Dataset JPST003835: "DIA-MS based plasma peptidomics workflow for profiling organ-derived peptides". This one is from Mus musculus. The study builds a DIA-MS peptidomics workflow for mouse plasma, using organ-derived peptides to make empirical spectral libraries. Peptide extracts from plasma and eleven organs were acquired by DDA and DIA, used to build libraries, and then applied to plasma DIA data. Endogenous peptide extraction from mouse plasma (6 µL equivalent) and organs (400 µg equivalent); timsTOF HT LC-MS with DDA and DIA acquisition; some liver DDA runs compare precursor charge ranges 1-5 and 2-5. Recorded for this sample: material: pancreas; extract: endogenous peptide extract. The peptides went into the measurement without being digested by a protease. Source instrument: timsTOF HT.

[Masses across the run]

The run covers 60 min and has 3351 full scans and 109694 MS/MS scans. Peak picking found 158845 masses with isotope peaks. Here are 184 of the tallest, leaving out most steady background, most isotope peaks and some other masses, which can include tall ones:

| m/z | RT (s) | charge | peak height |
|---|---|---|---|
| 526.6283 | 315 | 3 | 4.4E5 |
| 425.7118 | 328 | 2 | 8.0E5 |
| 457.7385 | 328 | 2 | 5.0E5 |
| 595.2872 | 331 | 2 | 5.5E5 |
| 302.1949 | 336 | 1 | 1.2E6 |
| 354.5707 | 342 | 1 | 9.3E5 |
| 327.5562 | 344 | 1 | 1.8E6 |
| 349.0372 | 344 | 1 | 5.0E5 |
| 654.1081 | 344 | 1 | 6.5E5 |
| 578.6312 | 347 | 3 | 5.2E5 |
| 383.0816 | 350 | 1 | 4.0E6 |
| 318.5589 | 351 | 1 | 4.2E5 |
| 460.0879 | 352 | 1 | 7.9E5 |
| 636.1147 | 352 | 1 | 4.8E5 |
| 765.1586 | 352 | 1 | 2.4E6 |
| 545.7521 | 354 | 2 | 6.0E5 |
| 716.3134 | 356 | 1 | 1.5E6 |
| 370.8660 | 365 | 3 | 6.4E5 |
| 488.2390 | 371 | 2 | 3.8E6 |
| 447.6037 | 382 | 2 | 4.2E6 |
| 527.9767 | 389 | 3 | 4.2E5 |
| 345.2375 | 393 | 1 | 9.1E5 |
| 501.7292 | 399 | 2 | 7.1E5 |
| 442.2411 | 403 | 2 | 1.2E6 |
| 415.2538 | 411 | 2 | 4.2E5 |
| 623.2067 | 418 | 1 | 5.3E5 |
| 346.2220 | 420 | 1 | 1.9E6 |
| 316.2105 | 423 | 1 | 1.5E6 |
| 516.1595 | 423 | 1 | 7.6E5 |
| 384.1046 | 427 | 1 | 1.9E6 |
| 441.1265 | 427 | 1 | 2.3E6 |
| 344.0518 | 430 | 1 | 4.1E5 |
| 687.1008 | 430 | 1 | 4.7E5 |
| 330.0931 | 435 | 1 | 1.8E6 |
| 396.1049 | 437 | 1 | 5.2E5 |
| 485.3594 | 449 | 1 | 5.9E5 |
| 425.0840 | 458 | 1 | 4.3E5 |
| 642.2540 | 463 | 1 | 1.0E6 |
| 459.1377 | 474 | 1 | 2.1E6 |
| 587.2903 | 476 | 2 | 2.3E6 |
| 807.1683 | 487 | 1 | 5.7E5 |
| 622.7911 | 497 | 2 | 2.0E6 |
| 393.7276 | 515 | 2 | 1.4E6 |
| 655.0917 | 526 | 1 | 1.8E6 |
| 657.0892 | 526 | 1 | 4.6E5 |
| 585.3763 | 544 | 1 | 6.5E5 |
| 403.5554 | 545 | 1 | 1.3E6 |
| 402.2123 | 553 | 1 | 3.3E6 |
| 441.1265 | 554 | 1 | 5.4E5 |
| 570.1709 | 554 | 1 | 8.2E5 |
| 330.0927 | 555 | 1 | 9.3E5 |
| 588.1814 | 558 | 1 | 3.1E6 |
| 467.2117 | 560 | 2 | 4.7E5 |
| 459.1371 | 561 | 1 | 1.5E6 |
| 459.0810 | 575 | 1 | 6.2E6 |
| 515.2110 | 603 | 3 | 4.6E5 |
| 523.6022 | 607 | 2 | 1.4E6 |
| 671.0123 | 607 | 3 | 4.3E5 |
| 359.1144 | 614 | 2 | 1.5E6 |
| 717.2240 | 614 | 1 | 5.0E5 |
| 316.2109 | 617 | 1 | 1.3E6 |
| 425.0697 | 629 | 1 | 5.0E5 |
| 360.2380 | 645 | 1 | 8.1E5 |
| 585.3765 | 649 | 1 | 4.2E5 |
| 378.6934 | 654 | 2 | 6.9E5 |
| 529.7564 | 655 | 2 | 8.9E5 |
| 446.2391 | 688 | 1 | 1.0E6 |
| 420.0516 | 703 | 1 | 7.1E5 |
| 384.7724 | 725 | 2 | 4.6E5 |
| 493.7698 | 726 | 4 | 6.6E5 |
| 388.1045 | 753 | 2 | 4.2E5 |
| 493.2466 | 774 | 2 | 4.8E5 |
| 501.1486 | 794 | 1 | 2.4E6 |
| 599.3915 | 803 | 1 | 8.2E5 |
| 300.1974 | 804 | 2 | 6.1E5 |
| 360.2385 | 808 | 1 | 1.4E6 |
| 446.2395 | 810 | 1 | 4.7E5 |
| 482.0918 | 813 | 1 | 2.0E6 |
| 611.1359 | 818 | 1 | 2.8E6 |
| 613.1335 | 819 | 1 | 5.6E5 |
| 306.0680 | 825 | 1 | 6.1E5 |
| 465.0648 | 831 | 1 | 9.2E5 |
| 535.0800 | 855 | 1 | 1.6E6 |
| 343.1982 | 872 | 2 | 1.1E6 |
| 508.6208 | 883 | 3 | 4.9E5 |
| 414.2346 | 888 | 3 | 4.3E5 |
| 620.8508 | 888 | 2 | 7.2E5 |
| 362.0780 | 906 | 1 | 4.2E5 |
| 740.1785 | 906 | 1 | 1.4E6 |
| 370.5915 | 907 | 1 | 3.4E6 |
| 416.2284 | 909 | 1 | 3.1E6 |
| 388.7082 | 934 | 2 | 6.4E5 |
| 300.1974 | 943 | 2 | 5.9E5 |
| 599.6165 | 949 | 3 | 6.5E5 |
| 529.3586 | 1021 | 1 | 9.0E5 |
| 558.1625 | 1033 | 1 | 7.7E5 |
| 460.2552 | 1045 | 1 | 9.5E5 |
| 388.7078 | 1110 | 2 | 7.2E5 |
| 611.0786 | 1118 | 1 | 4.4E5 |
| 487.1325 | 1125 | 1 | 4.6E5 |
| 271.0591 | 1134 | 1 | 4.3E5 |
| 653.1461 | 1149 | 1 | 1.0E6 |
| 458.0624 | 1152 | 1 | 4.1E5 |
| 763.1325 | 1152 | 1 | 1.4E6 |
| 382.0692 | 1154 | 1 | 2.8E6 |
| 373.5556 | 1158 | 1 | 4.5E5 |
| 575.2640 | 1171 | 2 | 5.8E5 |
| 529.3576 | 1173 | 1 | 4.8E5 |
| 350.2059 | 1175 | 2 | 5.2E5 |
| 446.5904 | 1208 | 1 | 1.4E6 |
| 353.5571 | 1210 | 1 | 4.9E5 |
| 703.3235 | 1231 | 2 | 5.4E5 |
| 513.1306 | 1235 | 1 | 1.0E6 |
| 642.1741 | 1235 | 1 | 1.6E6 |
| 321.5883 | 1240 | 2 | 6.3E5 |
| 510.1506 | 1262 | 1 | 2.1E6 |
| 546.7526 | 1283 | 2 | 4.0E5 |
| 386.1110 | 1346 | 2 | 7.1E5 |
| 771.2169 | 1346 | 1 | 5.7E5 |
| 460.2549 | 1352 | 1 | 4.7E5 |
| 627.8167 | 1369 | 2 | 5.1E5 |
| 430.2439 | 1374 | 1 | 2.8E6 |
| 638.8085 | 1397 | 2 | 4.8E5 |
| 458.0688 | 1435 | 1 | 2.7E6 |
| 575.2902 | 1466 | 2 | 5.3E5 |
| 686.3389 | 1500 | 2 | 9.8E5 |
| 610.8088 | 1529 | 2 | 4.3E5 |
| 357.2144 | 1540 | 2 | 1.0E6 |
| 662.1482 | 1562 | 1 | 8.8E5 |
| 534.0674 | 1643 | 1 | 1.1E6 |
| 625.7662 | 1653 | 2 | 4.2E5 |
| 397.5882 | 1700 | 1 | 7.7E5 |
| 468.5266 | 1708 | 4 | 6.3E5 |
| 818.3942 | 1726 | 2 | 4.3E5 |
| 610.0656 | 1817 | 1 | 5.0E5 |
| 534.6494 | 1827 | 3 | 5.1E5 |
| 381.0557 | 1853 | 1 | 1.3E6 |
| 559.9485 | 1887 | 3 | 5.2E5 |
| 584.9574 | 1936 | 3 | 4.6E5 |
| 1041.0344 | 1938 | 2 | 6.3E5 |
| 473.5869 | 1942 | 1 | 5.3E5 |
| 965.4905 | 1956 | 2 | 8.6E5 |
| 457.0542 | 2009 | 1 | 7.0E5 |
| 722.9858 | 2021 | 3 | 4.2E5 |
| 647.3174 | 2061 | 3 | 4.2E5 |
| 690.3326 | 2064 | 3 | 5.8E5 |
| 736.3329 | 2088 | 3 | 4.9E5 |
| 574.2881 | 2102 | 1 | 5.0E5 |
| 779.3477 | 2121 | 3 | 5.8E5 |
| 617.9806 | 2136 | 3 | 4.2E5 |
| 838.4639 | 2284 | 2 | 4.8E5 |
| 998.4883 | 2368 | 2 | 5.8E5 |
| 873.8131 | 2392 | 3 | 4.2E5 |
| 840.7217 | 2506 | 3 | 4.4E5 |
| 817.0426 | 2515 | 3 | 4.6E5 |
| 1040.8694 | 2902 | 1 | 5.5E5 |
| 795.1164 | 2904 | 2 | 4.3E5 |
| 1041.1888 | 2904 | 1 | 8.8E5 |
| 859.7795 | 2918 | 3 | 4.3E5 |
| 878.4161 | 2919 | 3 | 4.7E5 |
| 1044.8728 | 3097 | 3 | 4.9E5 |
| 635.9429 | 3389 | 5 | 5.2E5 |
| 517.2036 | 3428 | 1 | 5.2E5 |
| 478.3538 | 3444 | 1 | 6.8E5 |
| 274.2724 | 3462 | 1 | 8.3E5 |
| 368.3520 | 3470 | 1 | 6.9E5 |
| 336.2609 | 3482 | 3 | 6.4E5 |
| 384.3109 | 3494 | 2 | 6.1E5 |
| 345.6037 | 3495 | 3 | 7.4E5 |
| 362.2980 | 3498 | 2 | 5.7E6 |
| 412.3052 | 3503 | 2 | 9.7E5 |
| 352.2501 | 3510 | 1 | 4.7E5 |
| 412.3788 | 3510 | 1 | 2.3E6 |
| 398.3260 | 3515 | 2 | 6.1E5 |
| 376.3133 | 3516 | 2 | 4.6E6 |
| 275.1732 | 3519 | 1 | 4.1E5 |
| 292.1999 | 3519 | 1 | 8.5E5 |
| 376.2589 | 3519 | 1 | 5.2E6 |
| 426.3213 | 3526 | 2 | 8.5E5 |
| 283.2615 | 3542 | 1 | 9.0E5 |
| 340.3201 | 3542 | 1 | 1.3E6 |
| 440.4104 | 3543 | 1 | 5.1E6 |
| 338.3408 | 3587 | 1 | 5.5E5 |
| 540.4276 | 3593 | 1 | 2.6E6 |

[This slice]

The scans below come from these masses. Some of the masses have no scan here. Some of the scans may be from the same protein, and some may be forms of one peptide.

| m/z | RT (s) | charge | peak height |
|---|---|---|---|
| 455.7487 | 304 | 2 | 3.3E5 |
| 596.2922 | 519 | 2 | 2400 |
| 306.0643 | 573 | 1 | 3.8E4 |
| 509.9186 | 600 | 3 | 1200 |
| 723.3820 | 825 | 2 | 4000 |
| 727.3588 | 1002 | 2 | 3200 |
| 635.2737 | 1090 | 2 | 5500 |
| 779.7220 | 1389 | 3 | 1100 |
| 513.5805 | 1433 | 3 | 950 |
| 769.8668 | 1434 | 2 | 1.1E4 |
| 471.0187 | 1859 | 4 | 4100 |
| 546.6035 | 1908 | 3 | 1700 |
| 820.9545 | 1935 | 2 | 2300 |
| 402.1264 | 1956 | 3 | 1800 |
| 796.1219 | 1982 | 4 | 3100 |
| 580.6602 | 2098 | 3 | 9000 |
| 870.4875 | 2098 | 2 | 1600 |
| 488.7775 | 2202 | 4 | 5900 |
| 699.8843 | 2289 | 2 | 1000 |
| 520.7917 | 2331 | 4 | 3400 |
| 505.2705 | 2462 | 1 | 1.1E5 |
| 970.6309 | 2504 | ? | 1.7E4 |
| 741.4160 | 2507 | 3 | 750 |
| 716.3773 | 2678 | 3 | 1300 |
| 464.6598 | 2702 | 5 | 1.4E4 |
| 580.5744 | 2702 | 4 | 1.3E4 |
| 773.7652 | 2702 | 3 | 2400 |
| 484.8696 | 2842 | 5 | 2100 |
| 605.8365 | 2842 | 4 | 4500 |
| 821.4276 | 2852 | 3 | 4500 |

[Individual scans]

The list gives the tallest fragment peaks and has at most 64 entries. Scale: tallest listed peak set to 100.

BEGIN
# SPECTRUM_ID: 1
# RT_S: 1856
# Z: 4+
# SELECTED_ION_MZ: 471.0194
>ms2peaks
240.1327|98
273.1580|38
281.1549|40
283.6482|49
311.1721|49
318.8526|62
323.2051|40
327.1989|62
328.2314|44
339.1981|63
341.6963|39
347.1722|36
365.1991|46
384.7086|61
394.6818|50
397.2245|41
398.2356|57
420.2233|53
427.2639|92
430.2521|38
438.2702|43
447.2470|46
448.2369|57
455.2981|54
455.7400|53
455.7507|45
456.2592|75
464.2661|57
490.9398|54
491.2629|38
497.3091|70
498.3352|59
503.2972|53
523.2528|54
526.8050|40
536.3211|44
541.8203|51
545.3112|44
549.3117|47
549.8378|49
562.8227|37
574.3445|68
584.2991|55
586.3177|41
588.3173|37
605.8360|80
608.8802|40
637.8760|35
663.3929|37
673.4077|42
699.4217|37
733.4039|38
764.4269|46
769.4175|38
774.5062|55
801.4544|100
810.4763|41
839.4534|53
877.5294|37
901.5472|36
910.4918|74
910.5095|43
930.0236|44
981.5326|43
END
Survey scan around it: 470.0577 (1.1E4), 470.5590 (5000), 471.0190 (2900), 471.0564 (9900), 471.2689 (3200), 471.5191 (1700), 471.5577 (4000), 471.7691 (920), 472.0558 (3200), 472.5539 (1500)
Ion assignments:
  801.4544 b_8
  910.4918 y_8
  574.3445 b_5
  384.7086 y_6 2+
  584.2991 y_4
  455.2981 QKVV internal
  420.2233 y_7 2+
  503.2972 FQKV internal
  839.4534 y_7
  455.7507 y_8 2+
  981.5326 y_9
  673.4077 b_6
  491.2629 y_9 2+
  347.1722 b_3
Interpretation: AFQKVVAGVAAALAHKYH (secure)

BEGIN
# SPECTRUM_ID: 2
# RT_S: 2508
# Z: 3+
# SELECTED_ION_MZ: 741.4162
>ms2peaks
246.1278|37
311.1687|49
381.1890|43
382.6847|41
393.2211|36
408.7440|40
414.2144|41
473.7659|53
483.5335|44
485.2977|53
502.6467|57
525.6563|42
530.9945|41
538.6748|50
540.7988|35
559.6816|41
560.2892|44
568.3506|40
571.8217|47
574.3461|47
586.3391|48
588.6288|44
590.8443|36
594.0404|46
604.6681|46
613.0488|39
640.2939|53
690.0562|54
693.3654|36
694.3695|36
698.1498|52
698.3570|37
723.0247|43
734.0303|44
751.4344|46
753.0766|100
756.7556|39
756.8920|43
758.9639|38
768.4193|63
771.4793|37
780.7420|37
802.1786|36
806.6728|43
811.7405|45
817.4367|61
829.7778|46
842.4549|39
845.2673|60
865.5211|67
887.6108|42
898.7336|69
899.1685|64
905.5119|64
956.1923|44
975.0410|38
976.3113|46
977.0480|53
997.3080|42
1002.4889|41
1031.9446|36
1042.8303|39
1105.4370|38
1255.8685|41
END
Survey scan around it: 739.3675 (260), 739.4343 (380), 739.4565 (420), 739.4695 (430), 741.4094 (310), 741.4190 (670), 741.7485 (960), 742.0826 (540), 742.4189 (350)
Ion assignments:
  905.5119 y_17 2+
  768.4193 y_6
  571.8217 b_12 2+
  560.2892 b_6
  540.7988 y_10 2+
Interpretation: AAQAAFQKVVAGVAAALAHKYH (uncertain)

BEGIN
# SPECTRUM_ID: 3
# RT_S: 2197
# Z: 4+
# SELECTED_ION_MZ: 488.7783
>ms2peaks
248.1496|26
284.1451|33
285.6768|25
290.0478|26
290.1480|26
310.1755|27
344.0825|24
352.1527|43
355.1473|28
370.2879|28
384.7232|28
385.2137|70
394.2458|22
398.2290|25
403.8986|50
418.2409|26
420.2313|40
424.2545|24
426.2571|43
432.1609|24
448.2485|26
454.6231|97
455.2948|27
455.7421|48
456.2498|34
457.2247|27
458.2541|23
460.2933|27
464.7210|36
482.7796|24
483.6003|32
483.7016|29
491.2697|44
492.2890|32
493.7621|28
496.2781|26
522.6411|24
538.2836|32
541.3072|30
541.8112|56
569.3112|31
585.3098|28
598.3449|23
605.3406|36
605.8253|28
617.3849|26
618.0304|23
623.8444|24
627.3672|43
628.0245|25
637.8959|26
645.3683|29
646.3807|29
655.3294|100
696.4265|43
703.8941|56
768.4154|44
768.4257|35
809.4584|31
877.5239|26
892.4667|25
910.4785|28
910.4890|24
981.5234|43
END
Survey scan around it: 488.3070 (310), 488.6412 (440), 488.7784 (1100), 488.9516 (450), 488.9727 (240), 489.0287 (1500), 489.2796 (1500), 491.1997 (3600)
Relative to scan 1, this peptide measures about 71.04 Da heavier. Recurring here: scan 1's y_7 2+, y_8, y_8 2+, y_9 and y_9 2+. Shifted by that mass: that scan's b_5 to 645.3683 (b_6 here), y_4 to 655.3294 (y_5 here).
Ion assignments:
  655.3294 y_5
  703.8941 y_14 2+
  455.7421 y_8 2+
  491.2697 y_9 2+
  768.4154 y_6
  981.5234 y_9
  627.3672 b_6-H2O
  420.2313 y_7 2+
  569.3112 y_11 2+
  645.3683 b_6
  455.2948 QKVV internal
  290.1480 b_3
  910.4890 y_8
Interpretation: AAFQKVVAGVAAALAHKYH (secure)

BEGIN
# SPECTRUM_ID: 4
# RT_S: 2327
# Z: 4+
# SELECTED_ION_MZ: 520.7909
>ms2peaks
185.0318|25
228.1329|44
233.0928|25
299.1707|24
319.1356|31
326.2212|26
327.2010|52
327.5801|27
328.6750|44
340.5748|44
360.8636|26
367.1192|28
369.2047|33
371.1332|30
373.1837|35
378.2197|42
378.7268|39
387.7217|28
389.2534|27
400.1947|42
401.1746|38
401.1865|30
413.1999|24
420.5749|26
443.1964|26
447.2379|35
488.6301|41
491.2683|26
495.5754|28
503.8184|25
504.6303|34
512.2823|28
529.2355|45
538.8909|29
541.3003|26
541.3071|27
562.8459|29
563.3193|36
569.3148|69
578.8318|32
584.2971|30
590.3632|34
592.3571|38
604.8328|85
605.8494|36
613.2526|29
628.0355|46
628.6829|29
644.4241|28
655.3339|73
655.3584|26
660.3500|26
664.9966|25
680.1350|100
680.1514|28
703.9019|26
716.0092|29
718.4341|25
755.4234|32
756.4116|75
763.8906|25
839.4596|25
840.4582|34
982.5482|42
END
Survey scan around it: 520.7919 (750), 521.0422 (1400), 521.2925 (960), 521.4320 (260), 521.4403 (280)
Against scan 3, the neutral mass is about 128.05 Da heavier. Recurring here: that scan's y_5, y_9 2+, y_11 2+ and y_14 2+.
Ion assignments:
  604.8328 y_12 2+
  756.4116 b_7-NH3
  655.3339 y_5
  569.3148 y_11 2+
  982.5482 b_10-H2O
  378.2197 b_7-H2O 2+
  447.2379 y_3
  755.4234 b_7-H2O
  401.1865 b_4-NH3
  584.2971 y_4
  491.2683 y_9 2+
  703.9019 y_14 2+
  839.4596 y_7
  299.1707 AGVA internal
Interpretation: QAAFQKVVAGVAAALAHKYH (secure)

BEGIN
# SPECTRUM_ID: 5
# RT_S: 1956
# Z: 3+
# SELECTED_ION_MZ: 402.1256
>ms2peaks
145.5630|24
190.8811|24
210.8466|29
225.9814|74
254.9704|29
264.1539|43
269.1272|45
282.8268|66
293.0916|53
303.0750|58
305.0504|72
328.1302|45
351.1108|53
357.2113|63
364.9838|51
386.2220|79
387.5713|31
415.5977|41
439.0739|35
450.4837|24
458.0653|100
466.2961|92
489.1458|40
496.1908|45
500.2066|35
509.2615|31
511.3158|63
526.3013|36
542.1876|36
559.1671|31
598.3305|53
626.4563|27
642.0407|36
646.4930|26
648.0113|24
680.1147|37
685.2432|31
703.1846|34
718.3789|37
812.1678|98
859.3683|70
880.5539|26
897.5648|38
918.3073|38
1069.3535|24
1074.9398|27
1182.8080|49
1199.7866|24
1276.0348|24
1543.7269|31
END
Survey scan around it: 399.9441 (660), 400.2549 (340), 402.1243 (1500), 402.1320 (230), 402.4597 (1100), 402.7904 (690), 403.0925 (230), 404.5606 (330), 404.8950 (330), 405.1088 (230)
Ion assignments: no assignments
Interpretation: unassigned

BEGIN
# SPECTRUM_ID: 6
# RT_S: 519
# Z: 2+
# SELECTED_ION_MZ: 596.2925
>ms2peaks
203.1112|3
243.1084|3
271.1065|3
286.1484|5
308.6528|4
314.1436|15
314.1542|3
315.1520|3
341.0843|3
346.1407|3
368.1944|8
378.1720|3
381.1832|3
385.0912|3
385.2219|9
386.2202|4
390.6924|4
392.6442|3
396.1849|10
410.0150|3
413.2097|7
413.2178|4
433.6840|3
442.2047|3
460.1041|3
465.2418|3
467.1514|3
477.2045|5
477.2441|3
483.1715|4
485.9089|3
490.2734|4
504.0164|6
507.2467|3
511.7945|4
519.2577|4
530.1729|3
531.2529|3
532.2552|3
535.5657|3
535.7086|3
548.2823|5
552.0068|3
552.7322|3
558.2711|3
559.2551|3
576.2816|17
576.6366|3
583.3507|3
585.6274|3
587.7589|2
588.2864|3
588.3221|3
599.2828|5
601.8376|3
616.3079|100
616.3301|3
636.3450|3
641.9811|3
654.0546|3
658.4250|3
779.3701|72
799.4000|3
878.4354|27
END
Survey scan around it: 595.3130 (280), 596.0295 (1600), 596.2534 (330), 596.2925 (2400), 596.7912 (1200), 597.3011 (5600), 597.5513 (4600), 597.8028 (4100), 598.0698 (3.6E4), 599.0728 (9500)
Ion assignments:
  616.3079 y_6
  779.3701 y_7
  878.4354 y_8
  576.2816 b_6
  314.1436 b_4
  396.1849 b_5-NH3
  385.2219 a_5
  599.2828 y_6-NH3
  548.2823 a_6
  413.2178 b_5
  519.2577 y_5
  308.6528 y_6 2+
  532.2552 y_10 2+
  559.2551 b_6-NH3
  381.1832 y_7-H2O 2+
  243.1084 GGQ internal
  558.2711 b_6-H2O
Interpretation: AGGQVYPGEASR (probable)

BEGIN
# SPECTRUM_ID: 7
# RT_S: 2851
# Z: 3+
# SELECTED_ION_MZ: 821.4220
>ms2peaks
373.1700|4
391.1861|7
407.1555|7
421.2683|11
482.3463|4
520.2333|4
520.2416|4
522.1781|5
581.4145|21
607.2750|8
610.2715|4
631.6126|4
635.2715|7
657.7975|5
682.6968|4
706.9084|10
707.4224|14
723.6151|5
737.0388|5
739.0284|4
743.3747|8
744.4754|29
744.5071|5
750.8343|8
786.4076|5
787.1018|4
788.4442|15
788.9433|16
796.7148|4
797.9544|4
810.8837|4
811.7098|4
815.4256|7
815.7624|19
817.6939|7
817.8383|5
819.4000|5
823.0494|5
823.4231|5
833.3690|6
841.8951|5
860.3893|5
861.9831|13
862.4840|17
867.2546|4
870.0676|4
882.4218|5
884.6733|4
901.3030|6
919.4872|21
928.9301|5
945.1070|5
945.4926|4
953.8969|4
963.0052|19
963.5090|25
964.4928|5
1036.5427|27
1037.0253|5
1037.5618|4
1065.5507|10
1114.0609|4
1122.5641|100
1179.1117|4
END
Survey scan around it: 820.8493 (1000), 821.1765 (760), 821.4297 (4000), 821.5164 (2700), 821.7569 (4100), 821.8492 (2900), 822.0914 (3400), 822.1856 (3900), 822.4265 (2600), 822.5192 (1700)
Ion assignments:
  1122.5641 b_18 2+
  744.4754 b_6
  1036.5427 b_16 2+
  963.5090 b_15 2+ 13C
  919.4872 b_14 2+
  581.4145 b_5
  815.7624 prec-H2O 3+ 13C
  963.0052 b_15 2+
  862.4840 b_13 2+ 13C
  788.9433 b_12 2+ 13C
  788.4442 b_12 2+
  861.9831 b_13 2+
  421.2683 b_7 2+
  706.9084 b_11 2+
  607.2750 y_6-H2O
  391.1861 y_4
  815.4256 prec-H2O 3+
  407.1555 DSFG internal
  1114.0609 b_18-NH3 2+
  373.1700 y_4-H2O
  1179.1117 b_19 2+
  520.2416 y_5-H2O
  482.3463 b_4
Interpretation: RLLVVYPWTQRYFDSFGDLS (secure)

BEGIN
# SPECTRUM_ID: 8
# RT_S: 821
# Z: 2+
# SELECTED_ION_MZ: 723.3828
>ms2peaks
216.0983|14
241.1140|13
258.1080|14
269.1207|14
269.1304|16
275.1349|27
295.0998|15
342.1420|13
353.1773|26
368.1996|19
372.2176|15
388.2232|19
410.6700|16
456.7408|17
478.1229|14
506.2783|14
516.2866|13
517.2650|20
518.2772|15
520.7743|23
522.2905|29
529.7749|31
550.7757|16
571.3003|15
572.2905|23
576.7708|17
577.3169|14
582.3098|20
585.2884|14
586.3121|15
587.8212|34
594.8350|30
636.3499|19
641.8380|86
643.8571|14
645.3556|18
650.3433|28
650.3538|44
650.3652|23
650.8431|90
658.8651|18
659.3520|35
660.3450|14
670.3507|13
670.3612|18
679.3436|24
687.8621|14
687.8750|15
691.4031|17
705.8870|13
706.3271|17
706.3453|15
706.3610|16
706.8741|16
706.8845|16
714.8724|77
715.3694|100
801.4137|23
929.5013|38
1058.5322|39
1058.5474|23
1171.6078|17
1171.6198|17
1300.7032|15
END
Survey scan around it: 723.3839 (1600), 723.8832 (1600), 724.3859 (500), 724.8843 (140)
Ion assignments:
  715.3694 prec-NH3 2+ 13C
  650.8431 y_11-NH3 2+
  641.8380 b_12-NH3 2+
  714.8724 prec-NH3 2+
  929.5013 b_9
  659.3520 y_11 2+
  529.7749 b_10 2+
  650.3433 b_12 2+
  275.1349 y_2
  679.3436 y_12-NH3 2+
  801.4137 b_8
  1058.5474 b_10
  520.7743 b_10-H2O 2+
  517.2650 y_4
  388.2232 y_3
  645.3556 y_5
  670.3612 b_7
  456.7408 b_9-NH3 2+
  1171.6198 b_11
  586.3121 b_11 2+
  571.3003 y_9-H2O 2+
  258.1080 y_2-NH3
  577.3169 b_11-H2O 2+
  216.0983 b_3
  687.8621 y_12 2+
  269.1207 b_4-H2O
Interpretation: AGSALNRMKELQQ (secure)

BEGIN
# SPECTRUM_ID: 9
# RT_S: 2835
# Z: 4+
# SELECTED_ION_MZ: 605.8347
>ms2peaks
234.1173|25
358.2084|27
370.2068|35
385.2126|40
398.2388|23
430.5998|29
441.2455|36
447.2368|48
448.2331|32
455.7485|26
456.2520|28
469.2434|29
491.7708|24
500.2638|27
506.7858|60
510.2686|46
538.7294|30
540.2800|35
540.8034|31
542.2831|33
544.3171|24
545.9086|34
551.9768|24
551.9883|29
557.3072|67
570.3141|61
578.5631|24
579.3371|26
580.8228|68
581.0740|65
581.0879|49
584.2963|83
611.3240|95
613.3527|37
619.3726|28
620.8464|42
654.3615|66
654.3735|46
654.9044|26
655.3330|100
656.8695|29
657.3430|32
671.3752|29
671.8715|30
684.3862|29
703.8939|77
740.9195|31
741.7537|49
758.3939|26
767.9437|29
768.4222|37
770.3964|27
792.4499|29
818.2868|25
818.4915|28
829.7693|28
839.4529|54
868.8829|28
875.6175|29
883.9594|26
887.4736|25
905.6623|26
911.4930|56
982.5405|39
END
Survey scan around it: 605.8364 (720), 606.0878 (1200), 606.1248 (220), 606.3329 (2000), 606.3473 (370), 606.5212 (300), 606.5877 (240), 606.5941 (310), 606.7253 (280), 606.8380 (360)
Compared with scan 4, the neutral mass is about 340.18 Da heavier. The peaks in common include that scan's y_3, y_4, y_5, y_7 and y_14 2+.
Ion assignments:
  655.3330 y_5
  611.3240 b_7
  584.2963 y_4
  703.8939 y_14 2+
  557.3072 b_11 2+
  654.3615 y_13 2+
  839.4529 y_7
  447.2368 y_3
  510.2686 PAAQAA internal
  768.4222 y_6
  441.2455 a_5
  540.2800 b_6
  540.8034 y_10 2+
  767.9437 y_15 2+
  469.2434 b_5
  456.2520 y_8 2+ 13C
  500.2638 AHKY internal
  455.7485 y_8 2+
  758.3939 b_8
Interpretation: TPAAQAAFQKVVAGVAAALAHKYH (secure)

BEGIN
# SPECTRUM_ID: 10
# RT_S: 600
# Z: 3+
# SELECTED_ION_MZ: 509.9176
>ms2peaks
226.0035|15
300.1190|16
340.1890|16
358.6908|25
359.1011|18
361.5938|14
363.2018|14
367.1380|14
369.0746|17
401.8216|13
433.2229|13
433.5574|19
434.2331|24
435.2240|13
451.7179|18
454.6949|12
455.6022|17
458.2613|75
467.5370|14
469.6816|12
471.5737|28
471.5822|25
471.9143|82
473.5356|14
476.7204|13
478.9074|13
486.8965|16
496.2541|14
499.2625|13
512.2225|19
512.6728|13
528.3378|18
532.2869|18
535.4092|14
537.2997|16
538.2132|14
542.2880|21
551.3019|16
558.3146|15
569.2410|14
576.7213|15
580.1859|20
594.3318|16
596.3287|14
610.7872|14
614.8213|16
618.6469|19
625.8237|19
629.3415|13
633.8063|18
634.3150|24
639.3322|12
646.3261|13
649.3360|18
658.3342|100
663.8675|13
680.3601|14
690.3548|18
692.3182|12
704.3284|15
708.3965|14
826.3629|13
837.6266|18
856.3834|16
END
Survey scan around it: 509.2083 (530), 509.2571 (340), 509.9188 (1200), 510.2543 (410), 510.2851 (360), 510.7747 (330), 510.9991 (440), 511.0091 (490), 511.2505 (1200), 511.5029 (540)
Ion assignments:
  658.3342 y_11 2+
  458.2613 y_4
  471.5737 y_12 3+
  633.8063 b_11 2+
  649.3360 y_11-H2O 2+
  614.8213 y_10 2+
  300.1190 b_3
  708.3965 y_6
Interpretation: DPSDYNKIHPVDK (probable)

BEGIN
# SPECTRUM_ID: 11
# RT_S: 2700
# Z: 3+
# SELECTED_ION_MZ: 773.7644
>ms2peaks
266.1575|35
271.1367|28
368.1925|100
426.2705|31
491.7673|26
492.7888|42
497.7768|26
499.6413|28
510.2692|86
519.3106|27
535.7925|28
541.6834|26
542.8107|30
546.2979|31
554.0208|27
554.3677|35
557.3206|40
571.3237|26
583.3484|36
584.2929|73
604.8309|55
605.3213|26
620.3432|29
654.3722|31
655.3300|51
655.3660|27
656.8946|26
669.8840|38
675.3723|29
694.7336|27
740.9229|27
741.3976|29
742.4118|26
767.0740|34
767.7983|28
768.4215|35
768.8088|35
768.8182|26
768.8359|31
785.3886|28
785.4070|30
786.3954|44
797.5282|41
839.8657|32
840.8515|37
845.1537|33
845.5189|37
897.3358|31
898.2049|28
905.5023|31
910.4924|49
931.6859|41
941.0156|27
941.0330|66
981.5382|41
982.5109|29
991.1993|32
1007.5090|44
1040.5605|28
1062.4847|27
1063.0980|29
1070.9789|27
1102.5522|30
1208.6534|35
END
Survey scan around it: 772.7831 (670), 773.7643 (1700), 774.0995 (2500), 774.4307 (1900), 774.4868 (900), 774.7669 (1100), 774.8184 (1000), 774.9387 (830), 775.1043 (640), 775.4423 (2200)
Relative to scan 9, the neutral mass is about 101.04 Da lighter. Recurring here: scan 9's y_4, y_5, y_6 and y_13 2+.
Ion assignments:
  368.1925 b_4
  510.2692 b_6
  584.2929 y_4
  941.0330 y_18 2+
  604.8309 y_12 2+
  655.3300 y_5
  910.4924 y_8
  981.5382 y_9
  669.8840 b_14 2+
  768.4215 y_6
  1208.6534 y_12
  654.3722 y_13 2+
  905.5023 y_17 2+
  620.3432 b_13 2+
  785.3886 b_8
  1040.5605 y_20 2+
  740.9229 b_16 2+
  497.7768 b_10-H2O 2+
Interpretation: PAAQAAFQKVVAGVAAALAHKYH (secure)

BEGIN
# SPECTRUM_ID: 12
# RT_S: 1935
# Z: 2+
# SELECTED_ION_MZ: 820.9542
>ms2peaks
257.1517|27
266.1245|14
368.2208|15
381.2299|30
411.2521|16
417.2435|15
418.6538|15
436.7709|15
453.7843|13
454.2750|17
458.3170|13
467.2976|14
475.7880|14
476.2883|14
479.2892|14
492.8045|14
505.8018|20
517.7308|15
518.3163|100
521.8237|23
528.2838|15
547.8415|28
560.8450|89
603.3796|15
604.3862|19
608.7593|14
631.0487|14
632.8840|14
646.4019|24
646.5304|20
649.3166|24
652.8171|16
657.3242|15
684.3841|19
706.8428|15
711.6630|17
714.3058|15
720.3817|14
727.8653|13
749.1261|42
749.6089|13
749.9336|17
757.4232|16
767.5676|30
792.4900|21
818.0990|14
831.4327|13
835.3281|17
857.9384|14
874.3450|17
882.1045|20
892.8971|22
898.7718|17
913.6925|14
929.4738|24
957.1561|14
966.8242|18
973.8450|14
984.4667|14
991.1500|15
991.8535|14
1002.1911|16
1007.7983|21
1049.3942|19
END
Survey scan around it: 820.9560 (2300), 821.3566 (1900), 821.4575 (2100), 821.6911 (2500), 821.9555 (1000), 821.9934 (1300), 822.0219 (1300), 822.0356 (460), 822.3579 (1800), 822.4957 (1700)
Ion assignments:
  528.2838 b_5
  657.3242 b_6
  492.8045 y_10 2+
  458.3170 y_4
Interpretation: KVNADEVGGEALGRLL (uncertain)

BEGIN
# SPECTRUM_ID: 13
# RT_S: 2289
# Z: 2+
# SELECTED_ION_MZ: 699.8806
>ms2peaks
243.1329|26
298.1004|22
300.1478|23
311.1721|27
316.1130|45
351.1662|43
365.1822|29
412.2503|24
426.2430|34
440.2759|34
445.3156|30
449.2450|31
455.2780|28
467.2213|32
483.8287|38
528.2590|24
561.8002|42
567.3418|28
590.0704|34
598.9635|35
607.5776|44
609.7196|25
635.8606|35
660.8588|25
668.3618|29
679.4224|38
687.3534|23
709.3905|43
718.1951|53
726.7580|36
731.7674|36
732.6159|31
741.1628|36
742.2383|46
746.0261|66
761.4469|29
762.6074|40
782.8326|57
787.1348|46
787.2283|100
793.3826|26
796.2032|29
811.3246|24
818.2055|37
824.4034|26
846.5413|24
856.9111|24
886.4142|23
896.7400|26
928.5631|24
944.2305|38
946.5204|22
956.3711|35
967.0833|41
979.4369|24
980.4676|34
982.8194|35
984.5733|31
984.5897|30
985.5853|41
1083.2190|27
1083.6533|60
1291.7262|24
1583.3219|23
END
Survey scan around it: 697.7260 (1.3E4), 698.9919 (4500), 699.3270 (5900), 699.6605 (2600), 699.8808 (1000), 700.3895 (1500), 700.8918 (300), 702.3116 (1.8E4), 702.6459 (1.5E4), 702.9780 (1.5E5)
Ion assignments:
  1083.6533 y_11
  316.1130 b_3
  984.5897 y_10
  455.2780 y_9-H2O 2+
  528.2590 b_11 2+
  298.1004 b_3-H2O
Interpretation: ADEVGGEALGRLLV (uncertain)

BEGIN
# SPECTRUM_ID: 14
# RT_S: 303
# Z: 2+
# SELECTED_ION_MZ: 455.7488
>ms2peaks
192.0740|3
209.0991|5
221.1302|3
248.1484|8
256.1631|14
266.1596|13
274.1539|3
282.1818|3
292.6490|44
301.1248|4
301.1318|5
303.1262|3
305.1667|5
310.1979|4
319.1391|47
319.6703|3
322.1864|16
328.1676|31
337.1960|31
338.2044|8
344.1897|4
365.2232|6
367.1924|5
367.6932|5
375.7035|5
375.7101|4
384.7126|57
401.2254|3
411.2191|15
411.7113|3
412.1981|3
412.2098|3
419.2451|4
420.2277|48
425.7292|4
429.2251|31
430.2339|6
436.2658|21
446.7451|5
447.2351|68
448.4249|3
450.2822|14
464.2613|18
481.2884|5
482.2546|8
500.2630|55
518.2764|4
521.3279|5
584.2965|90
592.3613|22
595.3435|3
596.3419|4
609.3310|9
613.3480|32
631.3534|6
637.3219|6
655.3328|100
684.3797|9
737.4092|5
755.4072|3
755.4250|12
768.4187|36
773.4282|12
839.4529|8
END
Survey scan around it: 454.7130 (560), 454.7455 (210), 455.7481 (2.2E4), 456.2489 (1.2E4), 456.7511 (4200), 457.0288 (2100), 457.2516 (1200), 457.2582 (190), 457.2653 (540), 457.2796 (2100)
Relative to scan 1, the neutral mass is about 970.57 Da lighter. Recurring here: that scan's y_4, y_6 2+, y_7 and y_7 2+.
Ion assignments:
  655.3328 y_5
  584.2965 y_4
  447.2351 y_3
  384.7126 y_6 2+
  500.2630 AHKY internal
  420.2277 y_7 2+
  319.1391 y_2
  292.6490 y_4 2+
  768.4187 y_6
  429.2251 y_3-H2O
  328.1676 y_5 2+
  337.1960 AHK internal
  592.3613 b_6
  436.2658 a_5
  464.2613 b_5
  322.1864 LAH internal
  256.1631 b_3
  450.2822 LAHK internal
  266.1596 HK internal
  755.4250 b_7
  839.4529 y_7
  737.4092 b_7-H2O
  301.1318 y_2-H2O
  446.7451 prec-H2O 2+
  411.7113 y_7-NH3 2+
Interpretation: AALAHKYH (secure)

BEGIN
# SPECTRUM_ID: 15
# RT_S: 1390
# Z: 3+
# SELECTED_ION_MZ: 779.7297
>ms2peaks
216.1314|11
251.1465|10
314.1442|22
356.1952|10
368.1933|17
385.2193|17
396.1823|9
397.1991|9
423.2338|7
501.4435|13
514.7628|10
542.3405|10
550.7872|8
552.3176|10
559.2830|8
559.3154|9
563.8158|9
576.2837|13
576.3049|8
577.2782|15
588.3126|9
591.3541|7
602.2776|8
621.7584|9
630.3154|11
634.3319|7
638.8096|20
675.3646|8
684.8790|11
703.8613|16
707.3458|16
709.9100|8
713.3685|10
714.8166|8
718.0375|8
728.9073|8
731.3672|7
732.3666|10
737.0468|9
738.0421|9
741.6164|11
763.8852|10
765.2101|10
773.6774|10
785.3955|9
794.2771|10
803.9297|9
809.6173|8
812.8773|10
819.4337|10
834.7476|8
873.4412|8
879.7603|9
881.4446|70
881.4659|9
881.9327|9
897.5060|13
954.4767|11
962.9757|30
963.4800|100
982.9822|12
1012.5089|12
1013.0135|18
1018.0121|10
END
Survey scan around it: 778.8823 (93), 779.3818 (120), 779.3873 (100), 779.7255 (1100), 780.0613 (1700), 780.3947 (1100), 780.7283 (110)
Ion assignments:
  881.4446 y_17 2+
  962.9757 y_18 2+
  314.1442 b_4
  1013.0135 y_19 2+ 13C
  1012.5089 y_19 2+
  982.9822 b_20-NH3 2+
  356.1952 y_3
  396.1823 b_5-NH3
  731.3672 y_14-NH3 2+
Interpretation: AGGQVYPGEASRVSVADHSLHLS (uncertain)

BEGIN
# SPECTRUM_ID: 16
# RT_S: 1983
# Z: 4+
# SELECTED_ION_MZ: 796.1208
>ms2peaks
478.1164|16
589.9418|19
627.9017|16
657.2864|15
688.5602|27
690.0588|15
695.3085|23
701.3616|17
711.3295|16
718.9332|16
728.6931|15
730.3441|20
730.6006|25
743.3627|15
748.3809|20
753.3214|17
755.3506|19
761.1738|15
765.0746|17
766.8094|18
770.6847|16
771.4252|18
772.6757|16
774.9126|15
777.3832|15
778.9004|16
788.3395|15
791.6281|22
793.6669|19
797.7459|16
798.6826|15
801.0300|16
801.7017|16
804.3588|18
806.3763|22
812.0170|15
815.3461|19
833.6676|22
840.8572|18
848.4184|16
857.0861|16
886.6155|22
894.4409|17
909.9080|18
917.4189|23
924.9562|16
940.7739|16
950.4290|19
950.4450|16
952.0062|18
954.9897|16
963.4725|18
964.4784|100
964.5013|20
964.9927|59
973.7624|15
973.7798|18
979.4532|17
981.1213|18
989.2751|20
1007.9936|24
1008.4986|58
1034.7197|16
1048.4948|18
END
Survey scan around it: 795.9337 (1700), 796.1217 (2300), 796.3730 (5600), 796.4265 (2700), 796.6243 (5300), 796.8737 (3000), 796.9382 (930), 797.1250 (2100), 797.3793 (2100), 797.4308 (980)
Ion assignments: no assignments
Interpretation: no peptide assigned

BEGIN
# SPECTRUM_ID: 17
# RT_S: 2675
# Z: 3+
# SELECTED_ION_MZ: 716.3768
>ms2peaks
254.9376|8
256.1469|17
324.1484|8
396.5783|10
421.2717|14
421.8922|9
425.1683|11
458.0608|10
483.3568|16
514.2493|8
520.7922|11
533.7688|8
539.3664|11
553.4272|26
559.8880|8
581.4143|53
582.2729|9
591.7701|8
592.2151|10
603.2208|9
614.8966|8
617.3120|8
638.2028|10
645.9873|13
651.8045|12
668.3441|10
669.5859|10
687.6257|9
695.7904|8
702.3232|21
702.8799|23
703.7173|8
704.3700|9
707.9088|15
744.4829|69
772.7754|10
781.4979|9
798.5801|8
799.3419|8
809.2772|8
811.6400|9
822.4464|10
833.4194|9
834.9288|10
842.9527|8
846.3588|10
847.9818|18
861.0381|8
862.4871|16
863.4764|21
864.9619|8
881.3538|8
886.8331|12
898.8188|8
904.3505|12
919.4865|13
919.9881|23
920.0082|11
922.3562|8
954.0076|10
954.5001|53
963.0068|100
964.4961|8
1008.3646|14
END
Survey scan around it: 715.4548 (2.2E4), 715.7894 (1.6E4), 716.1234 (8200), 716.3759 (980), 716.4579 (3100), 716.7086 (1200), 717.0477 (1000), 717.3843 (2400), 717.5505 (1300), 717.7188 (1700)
Against scan 7, the neutral mass is about 315.14 Da lighter. Shared peaks include scan 7's b_5, b_6, b_7 2+, b_14 2+ and b_15 2+.
Ion assignments:
  963.0068 b_15 2+
  744.4829 b_6
  581.4143 b_5
  954.5001 b_15-NH3 2+
  919.9881 b_14 2+ 13C
  702.3232 y_11 2+
  421.2717 b_7 2+
  919.4865 b_14 2+
  425.1683 y_4
  954.0076 b_15-H2O 2+
Interpretation: RLLVVYPWTQRYFDSFG (probable)

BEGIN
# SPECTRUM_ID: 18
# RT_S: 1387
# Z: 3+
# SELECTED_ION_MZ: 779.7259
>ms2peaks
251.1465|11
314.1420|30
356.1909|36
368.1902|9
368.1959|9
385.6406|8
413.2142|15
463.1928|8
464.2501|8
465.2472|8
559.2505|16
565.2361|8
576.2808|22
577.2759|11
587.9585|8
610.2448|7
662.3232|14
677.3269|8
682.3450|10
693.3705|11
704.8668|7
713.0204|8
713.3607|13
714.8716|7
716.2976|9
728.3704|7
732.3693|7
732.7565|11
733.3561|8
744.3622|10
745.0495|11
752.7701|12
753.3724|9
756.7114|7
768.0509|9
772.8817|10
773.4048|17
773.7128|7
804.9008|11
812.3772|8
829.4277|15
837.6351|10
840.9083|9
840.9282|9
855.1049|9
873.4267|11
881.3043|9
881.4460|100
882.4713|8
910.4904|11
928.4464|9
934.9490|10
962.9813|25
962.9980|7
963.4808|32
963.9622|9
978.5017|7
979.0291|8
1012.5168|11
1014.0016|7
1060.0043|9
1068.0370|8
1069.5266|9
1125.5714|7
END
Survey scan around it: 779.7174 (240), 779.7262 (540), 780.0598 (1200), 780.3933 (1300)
Relative to scan 6, the neutral mass is about 1145.59 Da heavier. Shared peaks include that scan's b_4, b_5 and b_6. Moved by the same mass, divided by the ion's charge: scan 6's y_6 2+ to 881.4460 (y_17 2+ here).
Ion assignments:
  881.4460 y_17 2+
  356.1909 y_3
  963.4808 y_18 2+ 13C
  314.1420 b_4
  962.9813 y_18 2+
  576.2808 b_6
  559.2505 b_6-NH3
  413.2142 b_5
  693.3705 y_6
  1012.5168 y_19 2+
  934.9490 b_19 2+
  1060.0043 b_21 2+
  1068.0370 y_20-NH3 2+
  978.5017 y_9
  773.7128 prec-H2O 3+
Interpretation: AGGQVYPGEASRVSVADHSLHLS (probable)

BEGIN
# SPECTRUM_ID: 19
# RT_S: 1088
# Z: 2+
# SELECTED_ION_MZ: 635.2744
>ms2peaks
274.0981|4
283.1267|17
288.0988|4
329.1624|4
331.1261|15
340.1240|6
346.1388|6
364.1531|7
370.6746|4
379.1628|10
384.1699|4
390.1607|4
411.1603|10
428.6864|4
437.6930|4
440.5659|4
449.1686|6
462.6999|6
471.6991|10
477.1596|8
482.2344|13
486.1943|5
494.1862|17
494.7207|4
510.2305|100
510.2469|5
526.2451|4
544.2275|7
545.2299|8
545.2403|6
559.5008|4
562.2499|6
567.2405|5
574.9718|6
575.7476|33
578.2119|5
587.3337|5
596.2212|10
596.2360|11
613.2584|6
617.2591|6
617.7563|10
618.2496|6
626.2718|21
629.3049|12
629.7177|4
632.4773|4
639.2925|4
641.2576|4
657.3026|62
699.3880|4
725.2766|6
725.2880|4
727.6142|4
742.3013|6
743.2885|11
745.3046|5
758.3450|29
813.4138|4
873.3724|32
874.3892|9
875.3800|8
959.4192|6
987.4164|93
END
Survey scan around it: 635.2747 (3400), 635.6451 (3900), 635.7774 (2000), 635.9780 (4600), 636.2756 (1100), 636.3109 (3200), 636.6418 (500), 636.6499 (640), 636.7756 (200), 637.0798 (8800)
Ion assignments:
  510.2305 b_5
  987.4164 b_9
  657.3026 b_6
  575.7476 b_10 2+
  873.3724 b_8
  758.3450 b_7
  626.2718 prec-H2O 2+
  283.1267 y_2
  494.1862 y_4-H2O
  331.1261 TDN internal
  482.2344 a_5
  629.3049 a_6
  743.2885 y_6-NH3
  596.2212 y_5-NH3
  379.1628 y_3-H2O
  411.1603 b_4
  364.1531 FTD internal
  613.2584 y_5
  340.1240 b_3
  742.3013 y_6-H2O
  959.4192 a_9
  346.1388 FTD-H2O internal
  567.2405 b_10-NH3 2+
  370.6746 b_7-H2O 2+
  639.2925 b_6-H2O
Interpretation: HSDAVFTDNYT (secure)

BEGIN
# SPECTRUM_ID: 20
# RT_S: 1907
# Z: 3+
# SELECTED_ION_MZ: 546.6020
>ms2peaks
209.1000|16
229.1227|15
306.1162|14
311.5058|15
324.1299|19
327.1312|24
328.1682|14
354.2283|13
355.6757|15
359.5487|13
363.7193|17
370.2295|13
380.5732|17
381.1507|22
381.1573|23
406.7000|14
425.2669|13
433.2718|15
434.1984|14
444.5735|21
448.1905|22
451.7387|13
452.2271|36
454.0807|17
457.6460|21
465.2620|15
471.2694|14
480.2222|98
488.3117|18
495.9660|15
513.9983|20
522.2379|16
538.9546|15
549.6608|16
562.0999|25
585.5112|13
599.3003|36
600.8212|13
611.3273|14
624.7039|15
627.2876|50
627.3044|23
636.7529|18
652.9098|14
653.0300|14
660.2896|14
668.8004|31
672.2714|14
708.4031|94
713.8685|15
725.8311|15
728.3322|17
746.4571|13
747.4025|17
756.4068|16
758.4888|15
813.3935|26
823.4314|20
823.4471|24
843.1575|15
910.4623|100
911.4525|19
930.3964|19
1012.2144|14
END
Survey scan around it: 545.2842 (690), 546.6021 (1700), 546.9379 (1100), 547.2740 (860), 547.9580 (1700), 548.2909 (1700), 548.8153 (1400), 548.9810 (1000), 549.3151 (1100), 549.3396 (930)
Ion assignments:
  910.4623 y_8
  480.2222 b_5
  708.4031 y_6
  627.2876 b_6
  452.2271 a_5
  668.8004 b_12 2+
  381.1507 b_4
  823.4314 y_7
  930.3964 b_9
  324.1299 b_3
  728.3322 b_7
  209.1000 b_2
  306.1162 b_3-H2O
  660.2896 b_12-NH3 2+
Interpretation: HADGVFTSDYSRLLG (secure)

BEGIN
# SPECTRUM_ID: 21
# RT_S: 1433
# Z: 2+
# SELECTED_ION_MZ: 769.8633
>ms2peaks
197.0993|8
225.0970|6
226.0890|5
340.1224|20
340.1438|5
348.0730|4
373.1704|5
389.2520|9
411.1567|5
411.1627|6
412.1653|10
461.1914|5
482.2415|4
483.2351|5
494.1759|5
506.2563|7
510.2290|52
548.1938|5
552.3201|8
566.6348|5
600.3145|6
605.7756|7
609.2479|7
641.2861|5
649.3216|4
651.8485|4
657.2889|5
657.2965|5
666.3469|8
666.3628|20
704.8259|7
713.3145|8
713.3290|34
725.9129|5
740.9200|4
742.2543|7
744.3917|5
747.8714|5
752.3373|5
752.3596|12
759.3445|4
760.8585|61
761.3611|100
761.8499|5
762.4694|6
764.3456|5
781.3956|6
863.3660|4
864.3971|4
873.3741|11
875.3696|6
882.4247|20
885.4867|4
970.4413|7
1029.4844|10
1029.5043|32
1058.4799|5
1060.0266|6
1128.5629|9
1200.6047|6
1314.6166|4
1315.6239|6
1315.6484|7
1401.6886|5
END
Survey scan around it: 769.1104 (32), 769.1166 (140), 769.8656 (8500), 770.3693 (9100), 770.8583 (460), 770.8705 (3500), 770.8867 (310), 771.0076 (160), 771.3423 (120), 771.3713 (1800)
Against scan 19, the neutral mass is about 269.18 Da heavier. Shared peaks include that scan's b_3, b_4, b_5, b_6 and b_8. Moved by the same mass: scan 19's y_5 to 882.4247 (y_7 here).
Ion assignments:
  761.3611 prec-NH3 2+
  760.8585 prec-H2O 2+
  510.2290 b_5
  1029.5043 y_8
  666.3628 y_5
  340.1224 b_3
  882.4247 y_7
  873.3741 b_8
  1128.5629 y_9
  389.2520 y_3
  552.3201 y_4
  506.2563 y_8-H2O 2+
  225.0970 b_2
  411.1627 b_4
  781.3956 y_6
  600.3145 y_10 2+
  1315.6239 y_11 13C
  373.1704 SDAV internal
  1401.6886 y_12
  657.2965 b_6
  764.3456 y_6-NH3
  649.3216 y_5-NH3
  1314.6166 y_11
Interpretation: HSDAVFTDNYTRL (secure)

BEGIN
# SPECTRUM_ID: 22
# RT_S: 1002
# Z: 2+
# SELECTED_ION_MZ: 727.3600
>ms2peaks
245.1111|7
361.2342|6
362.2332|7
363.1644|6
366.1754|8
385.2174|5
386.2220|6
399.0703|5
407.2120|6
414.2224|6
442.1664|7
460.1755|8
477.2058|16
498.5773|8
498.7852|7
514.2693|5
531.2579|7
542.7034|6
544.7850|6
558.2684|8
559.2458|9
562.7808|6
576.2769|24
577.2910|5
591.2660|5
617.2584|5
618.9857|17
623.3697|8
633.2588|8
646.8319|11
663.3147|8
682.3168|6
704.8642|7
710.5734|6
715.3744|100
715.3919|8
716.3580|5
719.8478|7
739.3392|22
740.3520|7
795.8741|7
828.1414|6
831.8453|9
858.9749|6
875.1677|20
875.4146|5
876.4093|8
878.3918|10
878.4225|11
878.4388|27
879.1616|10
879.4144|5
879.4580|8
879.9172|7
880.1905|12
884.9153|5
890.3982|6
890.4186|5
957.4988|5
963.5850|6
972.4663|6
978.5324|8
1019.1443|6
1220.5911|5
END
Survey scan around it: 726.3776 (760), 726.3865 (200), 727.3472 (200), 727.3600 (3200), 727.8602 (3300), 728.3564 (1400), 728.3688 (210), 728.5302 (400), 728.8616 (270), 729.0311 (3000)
Ion assignments:
  715.3744 y_7
  878.4388 y_8
  576.2769 b_6
  739.3392 b_7
  477.2058 b_5
  559.2458 b_6-NH3
  558.2684 b_6-H2O
  460.1755 b_5-NH3
  875.4146 b_9-H2O
Interpretation: YAGGQVYPGEASRV (uncertain)

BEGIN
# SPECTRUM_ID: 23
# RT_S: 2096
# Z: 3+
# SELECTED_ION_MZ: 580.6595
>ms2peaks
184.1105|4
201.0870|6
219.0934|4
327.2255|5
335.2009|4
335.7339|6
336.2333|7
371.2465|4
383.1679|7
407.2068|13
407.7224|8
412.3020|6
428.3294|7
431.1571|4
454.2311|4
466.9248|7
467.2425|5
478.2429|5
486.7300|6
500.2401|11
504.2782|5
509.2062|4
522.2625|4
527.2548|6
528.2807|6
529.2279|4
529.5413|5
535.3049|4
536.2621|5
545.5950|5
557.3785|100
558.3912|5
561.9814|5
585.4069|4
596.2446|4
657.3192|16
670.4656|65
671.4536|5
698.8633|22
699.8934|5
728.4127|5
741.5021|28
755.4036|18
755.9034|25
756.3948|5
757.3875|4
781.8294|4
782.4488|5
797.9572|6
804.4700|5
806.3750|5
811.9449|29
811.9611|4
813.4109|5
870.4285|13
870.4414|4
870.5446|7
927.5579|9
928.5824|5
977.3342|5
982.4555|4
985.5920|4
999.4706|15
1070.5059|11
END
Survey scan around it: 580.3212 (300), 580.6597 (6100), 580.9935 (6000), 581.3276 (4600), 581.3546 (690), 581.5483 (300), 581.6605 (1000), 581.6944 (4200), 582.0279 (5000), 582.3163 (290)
Ion assignments:
  557.3785 y_5
  670.4656 y_6
  811.9449 b_16 2+
  741.5021 y_7
  755.9034 b_15 2+ 13C
  698.8633 b_14 2+
  755.4036 b_15 2+
  657.3192 b_6
  999.4706 b_10
  870.4285 b_9
  407.2068 b_8 2+
  500.2401 b_10 2+
  1070.5059 b_11
  927.5579 y_9
  870.5446 y_8
  466.9248 y_14 3+
  335.7339 y_6 2+
  527.2548 b_11-NH3 2+
  201.0870 EA internal
  528.2807 b_5
  756.3948 b_7
  699.8934 y_14 2+
  813.4109 b_8
  327.2255 y_6-NH3 2+
  371.2465 y_7 2+
  982.4555 b_10-NH3
Interpretation: KVNADEVGGEALGRLLV (secure)

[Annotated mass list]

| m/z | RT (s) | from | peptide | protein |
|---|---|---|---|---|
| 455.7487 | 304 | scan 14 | AALAHKYH | Hbb-bs |
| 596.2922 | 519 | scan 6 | AGGQVYPGEASR | Prdx4 |
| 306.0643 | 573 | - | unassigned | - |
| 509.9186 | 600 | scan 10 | DPSDYNKIHPVDK | Aco2 |
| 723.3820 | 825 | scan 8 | AGSALNRMKELQQ | Aco2 |
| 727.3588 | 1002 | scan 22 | YAGGQVYPGEASRV (uncertain) | Prdx4, if the peptide is right |
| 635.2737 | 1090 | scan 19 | HSDAVFTDNYT | Vip |
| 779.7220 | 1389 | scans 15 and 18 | AGGQVYPGEASRVSVADHSLHLS | Prdx4 |
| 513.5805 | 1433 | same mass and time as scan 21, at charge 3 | HSDAVFTDNYTRL | Vip |
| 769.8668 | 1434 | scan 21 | HSDAVFTDNYTRL | Vip |
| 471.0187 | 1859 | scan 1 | AFQKVVAGVAAALAHKYH | Hbb-bs |
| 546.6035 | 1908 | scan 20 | HADGVFTSDYSRLLG | Vip |
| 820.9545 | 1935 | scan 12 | KVNADEVGGEALGRLL (uncertain) | Hbb-bs, if the peptide is right |
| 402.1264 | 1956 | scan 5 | unassigned | - |
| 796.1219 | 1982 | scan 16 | unassigned | - |
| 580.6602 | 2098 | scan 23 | KVNADEVGGEALGRLLV | Hbb-bs |
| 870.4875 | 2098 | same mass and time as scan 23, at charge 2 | KVNADEVGGEALGRLLV | Hbb-bs |
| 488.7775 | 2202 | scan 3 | AAFQKVVAGVAAALAHKYH | Hbb-bs |
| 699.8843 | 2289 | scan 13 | ADEVGGEALGRLLV (uncertain) | Hbb-bs, if the peptide is right |
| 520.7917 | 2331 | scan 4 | QAAFQKVVAGVAAALAHKYH | Hbb-bs |
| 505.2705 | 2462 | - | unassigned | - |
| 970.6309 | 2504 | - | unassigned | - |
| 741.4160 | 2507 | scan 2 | AAQAAFQKVVAGVAAALAHKYH (uncertain) | Hbb-bs, if the peptide is right |
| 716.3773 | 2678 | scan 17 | RLLVVYPWTQRYFDSFG | Hbb-bs (or a close relative) |
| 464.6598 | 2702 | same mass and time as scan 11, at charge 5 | PAAQAAFQKVVAGVAAALAHKYH | Hbb-bs |
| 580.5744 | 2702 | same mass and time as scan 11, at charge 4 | PAAQAAFQKVVAGVAAALAHKYH | Hbb-bs |
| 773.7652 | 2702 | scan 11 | PAAQAAFQKVVAGVAAALAHKYH | Hbb-bs |
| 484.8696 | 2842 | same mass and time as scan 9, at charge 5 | TPAAQAAFQKVVAGVAAALAHKYH | Hbb-bs |
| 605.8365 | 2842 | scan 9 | TPAAQAAFQKVVAGVAAALAHKYH | Hbb-bs |
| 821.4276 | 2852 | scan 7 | RLLVVYPWTQRYFDSFGDLS | Hbb-bs (or a close relative) |

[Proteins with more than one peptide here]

- Scans 1, 3, 4, 7, 9, 11, 14, 17 and 23: 9 peptides of Beta-globin (Hbb-bs, A8DUK4). These scans cover residues 18-50 and 124-147 of its 147 residues. 2 of the peptides could also come from a close relative. Scans 2, 12 and 13 may belong here too.
- Scans 6 and 18: 2 peptides of Peroxiredoxin-4 (Prdx4, O08807). These scans cover residues 58-80 of its 274 residues. Scans 15 and 22 may belong here too.
- Scans 8 and 10: 2 peptides of Aconitate hydratase, mitochondrial (Aco2, Q99KI0). These scans cover residues 711-723 and 768-780 of its 780 residues.
- Scans 19, 20 and 21: 3 peptides of VIP peptides (Vip, P32648). These scans cover residues 81-95 and 125-137 of its 170 residues.